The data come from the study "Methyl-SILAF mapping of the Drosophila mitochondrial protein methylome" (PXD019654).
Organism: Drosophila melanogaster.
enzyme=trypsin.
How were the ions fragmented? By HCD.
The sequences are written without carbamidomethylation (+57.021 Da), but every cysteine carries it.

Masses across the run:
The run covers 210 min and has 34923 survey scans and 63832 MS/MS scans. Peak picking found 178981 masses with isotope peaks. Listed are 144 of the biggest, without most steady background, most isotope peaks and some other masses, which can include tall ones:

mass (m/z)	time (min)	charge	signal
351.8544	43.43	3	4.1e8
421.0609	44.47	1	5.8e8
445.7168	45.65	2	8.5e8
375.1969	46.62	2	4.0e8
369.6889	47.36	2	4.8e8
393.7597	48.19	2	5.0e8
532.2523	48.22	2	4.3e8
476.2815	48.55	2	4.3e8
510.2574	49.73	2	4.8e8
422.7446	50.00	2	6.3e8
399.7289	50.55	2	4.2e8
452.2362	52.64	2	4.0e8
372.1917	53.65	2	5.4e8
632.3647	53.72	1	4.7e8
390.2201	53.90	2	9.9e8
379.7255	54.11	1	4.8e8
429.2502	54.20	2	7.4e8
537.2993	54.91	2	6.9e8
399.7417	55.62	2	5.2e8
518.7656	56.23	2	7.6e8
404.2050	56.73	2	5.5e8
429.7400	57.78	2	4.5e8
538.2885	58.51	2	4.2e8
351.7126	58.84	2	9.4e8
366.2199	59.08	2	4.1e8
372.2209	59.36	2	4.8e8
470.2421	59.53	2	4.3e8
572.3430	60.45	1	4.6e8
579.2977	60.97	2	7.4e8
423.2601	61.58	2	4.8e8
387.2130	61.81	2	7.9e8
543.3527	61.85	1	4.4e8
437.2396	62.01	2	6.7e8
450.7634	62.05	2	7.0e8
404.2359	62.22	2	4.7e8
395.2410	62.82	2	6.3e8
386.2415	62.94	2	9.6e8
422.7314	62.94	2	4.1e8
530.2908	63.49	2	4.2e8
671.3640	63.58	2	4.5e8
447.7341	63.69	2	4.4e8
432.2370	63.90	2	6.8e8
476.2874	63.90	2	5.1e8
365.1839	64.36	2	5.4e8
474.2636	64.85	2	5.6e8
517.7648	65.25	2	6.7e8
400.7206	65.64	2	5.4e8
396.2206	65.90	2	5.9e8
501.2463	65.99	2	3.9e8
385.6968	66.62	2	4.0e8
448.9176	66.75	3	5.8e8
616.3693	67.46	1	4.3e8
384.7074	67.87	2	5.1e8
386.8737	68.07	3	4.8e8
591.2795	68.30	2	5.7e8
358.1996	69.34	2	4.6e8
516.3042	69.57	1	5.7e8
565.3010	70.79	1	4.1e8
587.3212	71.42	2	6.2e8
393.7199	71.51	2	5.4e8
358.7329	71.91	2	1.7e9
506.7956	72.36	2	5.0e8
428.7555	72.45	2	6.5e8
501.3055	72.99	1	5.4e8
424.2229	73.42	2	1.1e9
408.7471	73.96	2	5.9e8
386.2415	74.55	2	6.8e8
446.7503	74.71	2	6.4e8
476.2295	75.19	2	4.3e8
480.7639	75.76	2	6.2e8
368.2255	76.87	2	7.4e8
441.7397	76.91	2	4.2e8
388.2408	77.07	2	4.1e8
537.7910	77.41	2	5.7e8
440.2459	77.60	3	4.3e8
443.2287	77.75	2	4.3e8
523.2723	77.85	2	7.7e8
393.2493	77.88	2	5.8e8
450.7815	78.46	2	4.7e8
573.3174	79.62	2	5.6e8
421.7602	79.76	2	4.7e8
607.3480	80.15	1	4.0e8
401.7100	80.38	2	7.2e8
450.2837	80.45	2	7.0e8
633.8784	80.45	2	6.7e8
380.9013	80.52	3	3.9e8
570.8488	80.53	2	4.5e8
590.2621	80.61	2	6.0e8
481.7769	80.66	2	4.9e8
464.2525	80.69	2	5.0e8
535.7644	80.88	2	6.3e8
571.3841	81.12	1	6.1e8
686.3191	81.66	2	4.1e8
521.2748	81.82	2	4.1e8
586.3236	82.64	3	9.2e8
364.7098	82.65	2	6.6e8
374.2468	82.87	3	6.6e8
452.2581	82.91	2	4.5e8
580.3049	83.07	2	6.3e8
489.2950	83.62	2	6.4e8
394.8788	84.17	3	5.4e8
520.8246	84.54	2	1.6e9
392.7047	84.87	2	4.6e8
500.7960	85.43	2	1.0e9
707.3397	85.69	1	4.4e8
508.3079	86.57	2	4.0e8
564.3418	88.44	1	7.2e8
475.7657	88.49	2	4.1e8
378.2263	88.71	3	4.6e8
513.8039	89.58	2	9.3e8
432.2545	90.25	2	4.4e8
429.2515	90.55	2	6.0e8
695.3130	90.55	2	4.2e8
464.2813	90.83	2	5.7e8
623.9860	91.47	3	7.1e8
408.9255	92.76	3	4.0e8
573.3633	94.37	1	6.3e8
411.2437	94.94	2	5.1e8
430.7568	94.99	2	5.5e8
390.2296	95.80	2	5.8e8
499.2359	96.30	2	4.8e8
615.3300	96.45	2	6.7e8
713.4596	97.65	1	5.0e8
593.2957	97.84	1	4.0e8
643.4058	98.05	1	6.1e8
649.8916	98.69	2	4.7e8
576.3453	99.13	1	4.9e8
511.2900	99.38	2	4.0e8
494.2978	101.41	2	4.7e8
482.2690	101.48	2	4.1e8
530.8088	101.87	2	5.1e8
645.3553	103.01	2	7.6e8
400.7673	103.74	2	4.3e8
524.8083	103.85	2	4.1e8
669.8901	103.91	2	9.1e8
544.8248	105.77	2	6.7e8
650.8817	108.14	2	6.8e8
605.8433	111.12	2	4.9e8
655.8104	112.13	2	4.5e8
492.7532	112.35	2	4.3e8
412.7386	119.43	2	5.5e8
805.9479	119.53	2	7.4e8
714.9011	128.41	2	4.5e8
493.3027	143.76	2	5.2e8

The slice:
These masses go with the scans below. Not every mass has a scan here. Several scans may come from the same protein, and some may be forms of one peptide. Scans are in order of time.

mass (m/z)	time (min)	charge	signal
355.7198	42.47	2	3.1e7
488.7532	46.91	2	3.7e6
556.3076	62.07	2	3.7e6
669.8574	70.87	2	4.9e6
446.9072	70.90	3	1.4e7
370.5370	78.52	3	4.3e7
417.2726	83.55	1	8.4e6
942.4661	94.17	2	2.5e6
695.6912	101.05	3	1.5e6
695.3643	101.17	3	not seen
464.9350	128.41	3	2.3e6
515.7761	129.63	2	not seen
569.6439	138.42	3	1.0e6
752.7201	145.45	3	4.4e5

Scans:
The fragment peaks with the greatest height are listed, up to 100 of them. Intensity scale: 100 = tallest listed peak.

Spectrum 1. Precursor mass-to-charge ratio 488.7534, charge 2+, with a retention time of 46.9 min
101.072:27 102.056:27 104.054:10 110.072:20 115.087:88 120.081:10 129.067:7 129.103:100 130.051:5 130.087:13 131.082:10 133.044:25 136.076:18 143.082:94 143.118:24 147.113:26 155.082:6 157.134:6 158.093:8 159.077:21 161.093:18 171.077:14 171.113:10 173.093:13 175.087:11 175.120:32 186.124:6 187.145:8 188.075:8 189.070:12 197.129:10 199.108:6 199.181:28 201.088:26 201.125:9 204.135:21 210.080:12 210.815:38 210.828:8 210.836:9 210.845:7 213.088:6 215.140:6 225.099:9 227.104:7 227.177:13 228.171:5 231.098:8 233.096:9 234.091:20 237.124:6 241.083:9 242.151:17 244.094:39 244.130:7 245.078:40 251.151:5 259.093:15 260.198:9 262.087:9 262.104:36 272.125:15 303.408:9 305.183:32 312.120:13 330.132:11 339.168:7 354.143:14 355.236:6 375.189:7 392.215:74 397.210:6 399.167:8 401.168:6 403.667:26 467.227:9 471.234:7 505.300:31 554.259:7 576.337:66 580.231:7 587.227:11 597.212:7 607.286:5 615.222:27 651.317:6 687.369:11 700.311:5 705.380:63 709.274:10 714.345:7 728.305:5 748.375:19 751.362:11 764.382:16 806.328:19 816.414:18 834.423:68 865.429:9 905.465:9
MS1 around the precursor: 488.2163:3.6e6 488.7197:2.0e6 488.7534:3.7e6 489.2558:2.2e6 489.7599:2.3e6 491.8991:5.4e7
Proposed sequence: AAEEALSTGK 99%
Source protein: beta-ketoacyl-[acyl-carrier-protein] synthase I (CG12170, Q8IGI4)
Assignments: 102.056 immonium E, 115.087 a2, 129.103 y1-H2O, 130.087 y1-NH3, 143.082 b2, 147.113 y1, 186.124 y2-H2O, 204.135 y2, 244.130 a3, 272.125 b3, 305.183 y3, 312.120 int. AEE-H2O, 330.132 int. AEE, 375.189 y4-NH3, 392.215 y4, 401.168 b4, 505.300 y5, 576.337 y6, 687.369 y7-H2O, 705.380 y7, 816.414 y8-H2O, 834.423 y8, 905.465 y9

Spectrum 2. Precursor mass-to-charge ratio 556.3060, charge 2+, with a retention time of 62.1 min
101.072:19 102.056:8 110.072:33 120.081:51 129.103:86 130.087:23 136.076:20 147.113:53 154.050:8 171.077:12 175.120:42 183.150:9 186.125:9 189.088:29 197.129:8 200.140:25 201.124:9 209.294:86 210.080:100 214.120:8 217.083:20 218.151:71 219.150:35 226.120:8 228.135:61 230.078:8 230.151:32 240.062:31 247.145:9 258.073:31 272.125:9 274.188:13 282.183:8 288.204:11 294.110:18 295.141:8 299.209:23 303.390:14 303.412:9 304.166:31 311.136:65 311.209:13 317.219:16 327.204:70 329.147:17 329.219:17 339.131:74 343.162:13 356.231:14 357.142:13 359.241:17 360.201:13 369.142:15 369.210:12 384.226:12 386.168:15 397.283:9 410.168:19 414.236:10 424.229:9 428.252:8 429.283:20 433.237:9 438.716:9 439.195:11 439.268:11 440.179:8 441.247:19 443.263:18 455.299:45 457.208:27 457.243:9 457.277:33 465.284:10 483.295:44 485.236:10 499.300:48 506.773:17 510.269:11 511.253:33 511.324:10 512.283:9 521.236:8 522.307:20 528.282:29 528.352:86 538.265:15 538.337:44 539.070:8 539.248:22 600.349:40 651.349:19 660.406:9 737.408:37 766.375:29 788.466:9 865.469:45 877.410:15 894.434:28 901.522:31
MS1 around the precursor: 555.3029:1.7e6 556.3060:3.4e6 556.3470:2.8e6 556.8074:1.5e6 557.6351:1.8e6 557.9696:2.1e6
Proposed sequence: VFGAHTPQVR 99%
Source protein: beta-ketoacyl-[acyl-carrier-protein] synthase I (CG12170, Q8IGI4)
Assignments: 101.072 immonium Q, 110.072 immonium H, 120.081 immonium F, 175.120 y1, 219.150 a2, 247.145 b2, 274.188 y2, 304.166 b3, 360.201 y6-H2O^2+, 369.210 y6^2+, 424.229 y8-H2O^2+, 433.237 y8^2+, 499.300 y4, 506.773 y9^2+, 600.349 y5, 737.408 y6, 865.469 y8

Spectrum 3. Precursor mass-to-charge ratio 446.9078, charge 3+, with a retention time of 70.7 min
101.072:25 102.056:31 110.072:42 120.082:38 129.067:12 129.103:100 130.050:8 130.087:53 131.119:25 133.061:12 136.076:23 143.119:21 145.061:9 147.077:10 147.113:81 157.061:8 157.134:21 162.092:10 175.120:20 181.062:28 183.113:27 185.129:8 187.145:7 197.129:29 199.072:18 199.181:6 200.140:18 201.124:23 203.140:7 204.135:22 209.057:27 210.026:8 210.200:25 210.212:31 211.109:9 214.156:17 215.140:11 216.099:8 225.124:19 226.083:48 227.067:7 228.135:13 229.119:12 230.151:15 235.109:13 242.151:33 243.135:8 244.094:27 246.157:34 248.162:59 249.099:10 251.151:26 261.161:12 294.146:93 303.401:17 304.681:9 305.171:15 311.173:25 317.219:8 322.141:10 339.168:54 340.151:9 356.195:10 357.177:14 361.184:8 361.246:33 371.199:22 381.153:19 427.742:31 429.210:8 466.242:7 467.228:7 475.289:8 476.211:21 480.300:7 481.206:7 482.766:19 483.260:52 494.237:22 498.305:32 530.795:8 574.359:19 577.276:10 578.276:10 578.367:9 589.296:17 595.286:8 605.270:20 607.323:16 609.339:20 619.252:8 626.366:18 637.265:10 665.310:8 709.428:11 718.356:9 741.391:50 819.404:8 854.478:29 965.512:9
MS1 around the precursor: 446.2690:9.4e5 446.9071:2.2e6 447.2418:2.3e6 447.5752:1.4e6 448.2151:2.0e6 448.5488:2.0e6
Proposed sequence: ENLQLDQHLTK 99%
Source protein: beta-ketoacyl-[acyl-carrier-protein] synthase I (CG12170, Q8IGI4)
Assignments: 101.072 immonium Q, 102.056 a1, 110.072 immonium H, 129.103 y1-H2O, 130.087 y1-NH3, 147.113 y1, 216.099 a2, 226.083 b2-H2O, 227.067 b2-NH3, 230.151 y2-H2O, 244.094 b2, 248.162 y2, 304.681 y5-H2O^2+, 305.171 y5-NH3^2+, 339.168 b3-H2O, 340.151 b3-NH3, 356.195 int. NLQ, 357.177 b3, 361.246 y3, 371.199 y6^2+, 381.153 int. DQH, 427.742 y7^2+, 467.228 b4-H2O, 480.300 y4-H2O, 482.766 y8-H2O^2+, 483.260 y8-NH3^2+, 494.237 int. LDQH, 498.305 y4, 609.339 y5-NH3, 626.366 y5, 741.391 y6, 854.478 y7, 965.512 y8-NH3

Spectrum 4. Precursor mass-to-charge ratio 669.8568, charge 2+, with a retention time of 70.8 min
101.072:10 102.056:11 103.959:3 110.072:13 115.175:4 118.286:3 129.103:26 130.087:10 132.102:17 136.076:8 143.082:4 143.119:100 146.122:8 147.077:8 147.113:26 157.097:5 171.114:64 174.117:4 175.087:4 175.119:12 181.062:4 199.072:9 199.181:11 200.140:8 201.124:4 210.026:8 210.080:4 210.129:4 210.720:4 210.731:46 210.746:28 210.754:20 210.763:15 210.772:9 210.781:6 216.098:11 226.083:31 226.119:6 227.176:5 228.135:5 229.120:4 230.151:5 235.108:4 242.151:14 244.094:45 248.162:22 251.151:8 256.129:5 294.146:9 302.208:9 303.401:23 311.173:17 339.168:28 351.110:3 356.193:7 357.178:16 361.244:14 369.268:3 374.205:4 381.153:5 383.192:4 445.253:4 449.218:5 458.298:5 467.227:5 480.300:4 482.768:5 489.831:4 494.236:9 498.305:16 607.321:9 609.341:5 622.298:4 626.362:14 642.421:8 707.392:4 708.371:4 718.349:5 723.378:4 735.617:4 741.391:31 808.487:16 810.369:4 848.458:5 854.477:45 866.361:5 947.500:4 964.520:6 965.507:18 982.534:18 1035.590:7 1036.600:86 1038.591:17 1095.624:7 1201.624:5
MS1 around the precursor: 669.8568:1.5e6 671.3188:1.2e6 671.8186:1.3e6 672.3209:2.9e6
Same neutral mass as scan 3, in a different charge state and at about the same time. Shared peaks include scan 3's b3, y1, y2, y3, y4, y5, y6 and y7.
Proposed sequence: ENLQLDQHLTK 99%
Source protein: beta-ketoacyl-[acyl-carrier-protein] synthase I (CG12170, Q8IGI4)
Assignments: 101.072 immonium Q, 102.056 a1, 110.072 immonium H, 129.103 y1-H2O, 130.087 y1-NH3, 147.113 y1, 216.098 a2, 226.083 b2-H2O, 230.151 y2-H2O, 244.094 b2, 248.162 y2, 339.168 b3-H2O, 356.193 int. NLQ, 357.178 b3, 361.244 y3, 381.153 int. DQH, 467.227 b4-H2O, 482.768 y8-H2O^2+, 494.236 int. LDQH, 498.305 y4, 609.341 y5-NH3, 626.362 y5, 723.378 y6-H2O, 741.391 y6, 854.477 y7, 964.520 y8-H2O, 965.507 y8-NH3, 982.534 y8, 1095.624 y9

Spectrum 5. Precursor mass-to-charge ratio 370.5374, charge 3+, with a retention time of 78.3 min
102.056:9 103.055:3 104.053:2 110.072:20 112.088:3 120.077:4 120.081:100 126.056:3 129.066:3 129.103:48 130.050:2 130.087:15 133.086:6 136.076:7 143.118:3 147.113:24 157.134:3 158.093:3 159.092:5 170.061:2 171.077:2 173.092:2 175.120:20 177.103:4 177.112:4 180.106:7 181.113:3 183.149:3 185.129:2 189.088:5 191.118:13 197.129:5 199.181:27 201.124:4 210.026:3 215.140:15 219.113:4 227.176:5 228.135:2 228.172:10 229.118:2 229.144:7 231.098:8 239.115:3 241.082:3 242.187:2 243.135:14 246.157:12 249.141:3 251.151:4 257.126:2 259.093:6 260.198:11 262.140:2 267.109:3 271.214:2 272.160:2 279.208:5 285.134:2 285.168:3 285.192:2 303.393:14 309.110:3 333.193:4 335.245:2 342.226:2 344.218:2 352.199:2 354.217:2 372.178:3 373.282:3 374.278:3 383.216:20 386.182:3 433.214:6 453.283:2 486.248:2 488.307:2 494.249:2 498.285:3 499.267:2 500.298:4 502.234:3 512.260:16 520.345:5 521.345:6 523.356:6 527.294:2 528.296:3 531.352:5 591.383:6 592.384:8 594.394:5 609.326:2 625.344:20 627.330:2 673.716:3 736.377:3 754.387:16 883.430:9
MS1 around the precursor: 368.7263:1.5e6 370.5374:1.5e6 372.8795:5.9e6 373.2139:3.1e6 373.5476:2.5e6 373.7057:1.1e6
Proposed sequence: LLEELEHAR 99%
Source protein: beta-ketoacyl-[acyl-carrier-protein] synthase I (CG12170, Q8IGI4)
Assignments: 102.056 immonium E, 110.072 immonium H, 112.088 immonium R-NH3, 158.093 y1-NH3, 175.120 y1, 199.181 a2, 227.176 b2, 246.157 y2, 372.178 int. LEE, 383.216 y3, 433.214 y7-H2O^2+, 494.249 y4-H2O, 512.260 y4, 625.344 y5, 736.377 y6-H2O, 754.387 y6, 883.430 y7

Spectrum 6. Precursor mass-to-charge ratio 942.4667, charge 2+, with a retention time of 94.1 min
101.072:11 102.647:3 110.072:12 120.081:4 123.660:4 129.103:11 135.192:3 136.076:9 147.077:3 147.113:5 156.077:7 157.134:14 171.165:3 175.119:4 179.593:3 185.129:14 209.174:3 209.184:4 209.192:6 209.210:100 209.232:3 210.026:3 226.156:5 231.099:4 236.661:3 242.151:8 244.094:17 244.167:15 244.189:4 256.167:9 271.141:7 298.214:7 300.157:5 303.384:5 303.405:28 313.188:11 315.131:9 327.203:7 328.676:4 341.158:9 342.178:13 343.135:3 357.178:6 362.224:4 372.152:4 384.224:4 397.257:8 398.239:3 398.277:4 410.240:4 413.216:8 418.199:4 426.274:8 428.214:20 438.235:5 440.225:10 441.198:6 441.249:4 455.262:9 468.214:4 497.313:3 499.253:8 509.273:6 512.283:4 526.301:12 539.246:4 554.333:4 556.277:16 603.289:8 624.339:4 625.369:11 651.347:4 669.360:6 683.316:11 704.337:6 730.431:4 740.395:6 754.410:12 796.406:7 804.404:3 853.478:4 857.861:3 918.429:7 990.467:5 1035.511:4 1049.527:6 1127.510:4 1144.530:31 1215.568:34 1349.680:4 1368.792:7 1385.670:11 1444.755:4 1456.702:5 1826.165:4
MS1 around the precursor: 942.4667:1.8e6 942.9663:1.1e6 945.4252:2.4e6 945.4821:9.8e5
Proposed sequence: AIQDAGIAPEDVTYVNAH 99%
Source protein: beta-ketoacyl-[acyl-carrier-protein] synthase I (CG12170, Q8IGI4)
Assignments: 101.072 immonium Q, 110.072 immonium H, 136.076 immonium Y, 156.077 y1, 157.134 a2, 185.129 b2, 242.151 int. AGI, 244.094 int. DAG, 313.188 b3, 315.131 int. QDA, 341.158 y3, 357.178 int. IQD, 372.152 int. QDAG, 428.214 b4, 440.225 y4, 441.198 int. PEDV, 499.253 b5, 539.246 b6-NH3, 556.277 b6, 603.289 y5, 651.347 b7-H2O, 669.360 b7, 704.337 y6, 740.395 b8, 918.429 y8, 1127.510 y10-NH3, 1144.530 y10, 1215.568 y11, 1385.670 y13, 1456.702 y14

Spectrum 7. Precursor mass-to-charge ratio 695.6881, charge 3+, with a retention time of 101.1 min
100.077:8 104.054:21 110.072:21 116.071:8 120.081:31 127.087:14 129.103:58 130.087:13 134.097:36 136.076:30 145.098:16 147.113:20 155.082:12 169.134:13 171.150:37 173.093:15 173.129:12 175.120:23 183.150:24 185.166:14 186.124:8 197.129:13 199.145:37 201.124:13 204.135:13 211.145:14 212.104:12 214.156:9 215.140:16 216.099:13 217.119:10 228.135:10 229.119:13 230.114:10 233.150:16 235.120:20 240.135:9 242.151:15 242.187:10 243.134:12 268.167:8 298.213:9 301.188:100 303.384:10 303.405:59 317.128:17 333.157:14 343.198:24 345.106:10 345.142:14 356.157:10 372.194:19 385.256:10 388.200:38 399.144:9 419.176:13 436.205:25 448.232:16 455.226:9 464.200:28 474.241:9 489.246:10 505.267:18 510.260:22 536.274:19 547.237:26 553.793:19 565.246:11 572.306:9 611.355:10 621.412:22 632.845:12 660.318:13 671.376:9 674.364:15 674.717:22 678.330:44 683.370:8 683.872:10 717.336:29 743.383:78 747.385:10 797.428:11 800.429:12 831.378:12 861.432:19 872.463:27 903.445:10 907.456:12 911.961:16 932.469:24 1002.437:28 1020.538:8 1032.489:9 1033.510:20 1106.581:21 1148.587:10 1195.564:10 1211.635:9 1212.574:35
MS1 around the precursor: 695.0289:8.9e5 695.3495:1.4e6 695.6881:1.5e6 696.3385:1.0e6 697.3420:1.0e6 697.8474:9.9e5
Proposed sequence: VVVTGSGAVTPLGNNGPDSWR with an M+2 precursor 85%
Source protein: beta-ketoacyl-[acyl-carrier-protein] synthase I (CG12170, Q8IGI4)
Assignments: 171.150 a2, 175.120 y1, 199.145 b2, 298.213 b3, 448.232 y3, 660.318 y5, 671.376 b8, 717.336 y6, 831.378 y7, 1002.437 y9, 1195.564 y11-NH3, 1212.574 y11

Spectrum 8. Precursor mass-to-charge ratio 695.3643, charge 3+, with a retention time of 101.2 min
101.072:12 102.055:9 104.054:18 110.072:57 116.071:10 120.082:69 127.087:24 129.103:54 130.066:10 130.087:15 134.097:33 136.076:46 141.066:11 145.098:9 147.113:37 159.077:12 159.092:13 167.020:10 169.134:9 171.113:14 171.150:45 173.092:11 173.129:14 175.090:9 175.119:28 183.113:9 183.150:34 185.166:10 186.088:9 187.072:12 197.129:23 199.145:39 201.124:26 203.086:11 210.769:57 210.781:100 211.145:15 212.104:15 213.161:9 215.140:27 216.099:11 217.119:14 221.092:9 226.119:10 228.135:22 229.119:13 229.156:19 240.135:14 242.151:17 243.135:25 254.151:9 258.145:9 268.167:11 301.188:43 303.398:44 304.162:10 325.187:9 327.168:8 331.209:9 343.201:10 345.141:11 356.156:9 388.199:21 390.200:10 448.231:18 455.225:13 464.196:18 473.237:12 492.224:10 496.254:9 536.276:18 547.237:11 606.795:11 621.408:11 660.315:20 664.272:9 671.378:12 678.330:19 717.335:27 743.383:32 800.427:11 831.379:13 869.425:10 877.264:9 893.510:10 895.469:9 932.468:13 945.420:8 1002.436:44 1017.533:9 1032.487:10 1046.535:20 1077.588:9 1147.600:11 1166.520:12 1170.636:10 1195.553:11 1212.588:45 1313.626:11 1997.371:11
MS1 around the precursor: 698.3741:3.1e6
Proposed sequence: VVVTGSGAVTPLGNNGPDSWR with an M+1 precursor 99%
Source protein: beta-ketoacyl-[acyl-carrier-protein] synthase I (CG12170, Q8IGI4)
Assignments: 159.092 immonium W, 171.150 a2, 175.119 y1, 199.145 b2, 448.231 y3, 606.795 y11^2+, 660.315 y5, 671.378 b8, 717.335 y6, 831.379 y7, 945.420 y8, 1002.436 y9, 1195.553 y11-NH3, 1212.588 y11, 1313.626 y12

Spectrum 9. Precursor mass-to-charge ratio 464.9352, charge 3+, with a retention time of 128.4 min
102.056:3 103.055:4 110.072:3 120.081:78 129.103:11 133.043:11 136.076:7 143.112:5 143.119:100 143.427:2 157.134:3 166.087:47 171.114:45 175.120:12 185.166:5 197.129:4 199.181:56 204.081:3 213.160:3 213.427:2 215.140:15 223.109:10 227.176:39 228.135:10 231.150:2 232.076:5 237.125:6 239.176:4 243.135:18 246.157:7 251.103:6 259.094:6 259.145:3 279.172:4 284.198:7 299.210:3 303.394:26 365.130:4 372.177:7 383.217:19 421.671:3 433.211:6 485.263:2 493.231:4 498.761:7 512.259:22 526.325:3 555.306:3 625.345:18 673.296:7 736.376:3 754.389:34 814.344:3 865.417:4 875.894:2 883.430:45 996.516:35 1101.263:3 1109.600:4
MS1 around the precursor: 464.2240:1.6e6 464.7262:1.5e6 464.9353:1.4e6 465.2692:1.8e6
Compared with scan 5, the neutral mass is about 283.19 Da heavier. The peaks in common include scan 5's y1, y2, y3, y4, y5, y6 and y7.
Proposed sequence: AVLLLEELEHAR 99%
Source protein: beta-ketoacyl-[acyl-carrier-protein] synthase I (CG12170, Q8IGI4)
Assignments: 102.056 immonium E, 110.072 immonium H, 143.119 a2, 171.114 b2, 175.120 y1, 185.166 int. VL-CO, 199.181 int. LL-CO, 213.160 int. VL, 215.140 int. LE-CO, 227.176 int. LL, 243.135 int. LE, 246.157 y2, 259.094 int. EE, 284.198 b3, 372.177 int. LEE, 383.217 y3, 433.211 y7-H2O^2+, 485.263 int. LLEE, 498.761 y8^2+, 512.259 y4, 555.306 y9^2+, 625.345 y5, 736.376 y6-H2O, 754.389 y6, 865.417 y7-H2O, 883.430 y7, 996.516 y8, 1109.600 y9

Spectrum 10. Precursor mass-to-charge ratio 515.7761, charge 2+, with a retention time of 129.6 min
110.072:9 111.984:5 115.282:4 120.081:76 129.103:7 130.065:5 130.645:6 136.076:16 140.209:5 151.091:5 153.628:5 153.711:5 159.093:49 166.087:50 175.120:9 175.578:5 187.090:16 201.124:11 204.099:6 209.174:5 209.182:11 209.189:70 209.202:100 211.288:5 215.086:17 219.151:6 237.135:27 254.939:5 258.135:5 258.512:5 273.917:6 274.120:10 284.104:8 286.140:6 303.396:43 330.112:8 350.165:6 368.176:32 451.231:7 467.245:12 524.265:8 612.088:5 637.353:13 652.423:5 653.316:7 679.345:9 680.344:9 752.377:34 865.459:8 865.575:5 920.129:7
Proposed sequence: VHMVGIDIF 99%
Source protein: Eukaryotic translation initiation factor 5A (eEF5, Q9GU68)
Assignments: 110.072 immonium H, 120.081 immonium F, 166.087 y1, 237.135 b2, 286.140 int. GID, 350.165 b3-H2O, 368.176 b3, 467.245 b4, 524.265 b5, 637.353 b6, 752.377 b7, 865.459 b8

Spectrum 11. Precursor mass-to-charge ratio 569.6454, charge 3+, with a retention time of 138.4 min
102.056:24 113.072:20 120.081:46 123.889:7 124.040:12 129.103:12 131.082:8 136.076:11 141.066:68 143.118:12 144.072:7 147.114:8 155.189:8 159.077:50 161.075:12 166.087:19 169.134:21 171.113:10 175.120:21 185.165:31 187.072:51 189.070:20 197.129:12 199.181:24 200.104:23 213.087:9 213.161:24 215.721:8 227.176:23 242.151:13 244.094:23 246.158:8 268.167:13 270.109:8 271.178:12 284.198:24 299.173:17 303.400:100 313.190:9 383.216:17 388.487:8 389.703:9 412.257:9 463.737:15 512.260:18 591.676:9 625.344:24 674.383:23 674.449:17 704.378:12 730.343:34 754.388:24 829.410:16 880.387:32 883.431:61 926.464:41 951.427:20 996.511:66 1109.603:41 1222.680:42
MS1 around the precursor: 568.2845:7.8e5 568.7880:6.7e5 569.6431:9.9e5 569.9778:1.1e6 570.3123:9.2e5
Against scan 9, the neutral mass is about 314.13 Da heavier. The peaks in common include that scan's y2, y3, y4, y5, y6, y7, y8 and y9.
Proposed sequence: GEGAAVLLLEELEHAR 99%
Source protein: beta-ketoacyl-[acyl-carrier-protein] synthase I (CG12170, Q8IGI4)
Assignments: 102.056 immonium E, 159.077 a2, 175.120 y1, 187.072 b2, 200.104 int. GAA, 242.151 int. AAV, 244.094 b3, 246.158 y2, 284.198 int. AVL, 299.173 int. GAAV, 383.216 y3, 512.260 y4, 625.344 y5, 754.388 y6, 883.431 y7, 996.511 y8, 1109.603 y9, 1222.680 y10

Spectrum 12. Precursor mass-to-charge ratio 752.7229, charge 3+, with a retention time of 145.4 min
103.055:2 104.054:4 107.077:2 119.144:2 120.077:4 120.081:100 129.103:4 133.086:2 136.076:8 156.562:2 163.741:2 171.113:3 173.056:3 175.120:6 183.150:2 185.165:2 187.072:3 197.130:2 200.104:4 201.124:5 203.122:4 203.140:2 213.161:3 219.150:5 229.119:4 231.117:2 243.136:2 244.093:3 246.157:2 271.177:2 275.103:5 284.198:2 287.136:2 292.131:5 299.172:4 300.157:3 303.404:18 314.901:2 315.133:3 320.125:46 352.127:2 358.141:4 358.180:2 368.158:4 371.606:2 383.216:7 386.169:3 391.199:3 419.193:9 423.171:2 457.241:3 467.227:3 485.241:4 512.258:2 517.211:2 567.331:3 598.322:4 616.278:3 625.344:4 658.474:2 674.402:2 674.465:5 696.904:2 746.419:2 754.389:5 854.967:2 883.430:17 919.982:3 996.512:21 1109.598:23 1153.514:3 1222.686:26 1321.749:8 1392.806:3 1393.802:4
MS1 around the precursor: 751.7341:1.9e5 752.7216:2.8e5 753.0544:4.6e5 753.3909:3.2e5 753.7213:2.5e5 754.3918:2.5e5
Relative to scan 11, the neutral mass is about 549.23 Da heavier. Recurring here: that scan's y3, y4, y5, y6, y7, y8, y9 and y10.
Proposed sequence: DGFVMGEGAAVLLLEELEHAR 99%
Source protein: beta-ketoacyl-[acyl-carrier-protein] synthase I (CG12170, Q8IGI4)
Assignments: 104.054 immonium M, 120.081 immonium F, 171.113 int. AV, 173.056 b2, 175.120 y1, 185.165 int. VL-CO, 187.072 int. GE, 200.104 int. GAA, 203.122 int. VM-CO, 213.161 int. VL, 231.117 int. VM, 243.136 int. LE, 244.093 int. GEG, 246.157 y2, 284.198 int. AVL, 292.131 a3, 299.172 int. GAAV, 315.133 int. GEGA, 320.125 b3, 383.216 y3, 391.199 a4, 419.193 b4, 512.258 y4, 625.344 y5, 696.904 y12^2+, 754.389 y6, 883.430 y7, 996.512 y8, 1109.598 y9, 1222.686 y10, 1321.749 y11

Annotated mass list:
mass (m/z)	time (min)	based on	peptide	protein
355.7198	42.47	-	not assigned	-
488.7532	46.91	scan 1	AAEEALSTGK	beta-ketoacyl-[acyl-carrier-protein] synthase I (Q8IGI4)
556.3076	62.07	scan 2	VFGAHTPQVR	beta-ketoacyl-[acyl-carrier-protein] synthase I (Q8IGI4)
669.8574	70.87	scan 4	ENLQLDQHLTK	beta-ketoacyl-[acyl-carrier-protein] synthase I (Q8IGI4)
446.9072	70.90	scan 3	ENLQLDQHLTK	beta-ketoacyl-[acyl-carrier-protein] synthase I (Q8IGI4)
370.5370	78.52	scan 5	LLEELEHAR	beta-ketoacyl-[acyl-carrier-protein] synthase I (Q8IGI4)
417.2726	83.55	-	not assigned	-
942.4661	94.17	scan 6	AIQDAGIAPEDVTYVNAH	beta-ketoacyl-[acyl-carrier-protein] synthase I (Q8IGI4)
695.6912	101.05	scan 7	VVVTGSGAVTPLGNNGPDSWR with an M+2 precursor	beta-ketoacyl-[acyl-carrier-protein] synthase I (Q8IGI4)
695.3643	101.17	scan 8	VVVTGSGAVTPLGNNGPDSWR with an M+1 precursor	beta-ketoacyl-[acyl-carrier-protein] synthase I (Q8IGI4)
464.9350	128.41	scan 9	AVLLLEELEHAR	beta-ketoacyl-[acyl-carrier-protein] synthase I (Q8IGI4)
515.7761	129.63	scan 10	VHMVGIDIF	eEF5
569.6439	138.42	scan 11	GEGAAVLLLEELEHAR	beta-ketoacyl-[acyl-carrier-protein] synthase I (Q8IGI4)
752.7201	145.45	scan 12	DGFVMGEGAAVLLLEELEHAR	beta-ketoacyl-[acyl-carrier-protein] synthase I (Q8IGI4)

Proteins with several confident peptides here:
- Scans 1, 2, 3, 4, 5, 6, 7, 8, 9, 11 and 12: 9 peptides of beta-ketoacyl-[acyl-carrier-protein] synthase I (CG12170, Q8IGI4). These scans cover residues 35-55, 85-95, 111-120, 261-281, 320-337 and 355-364 of its 447 residues.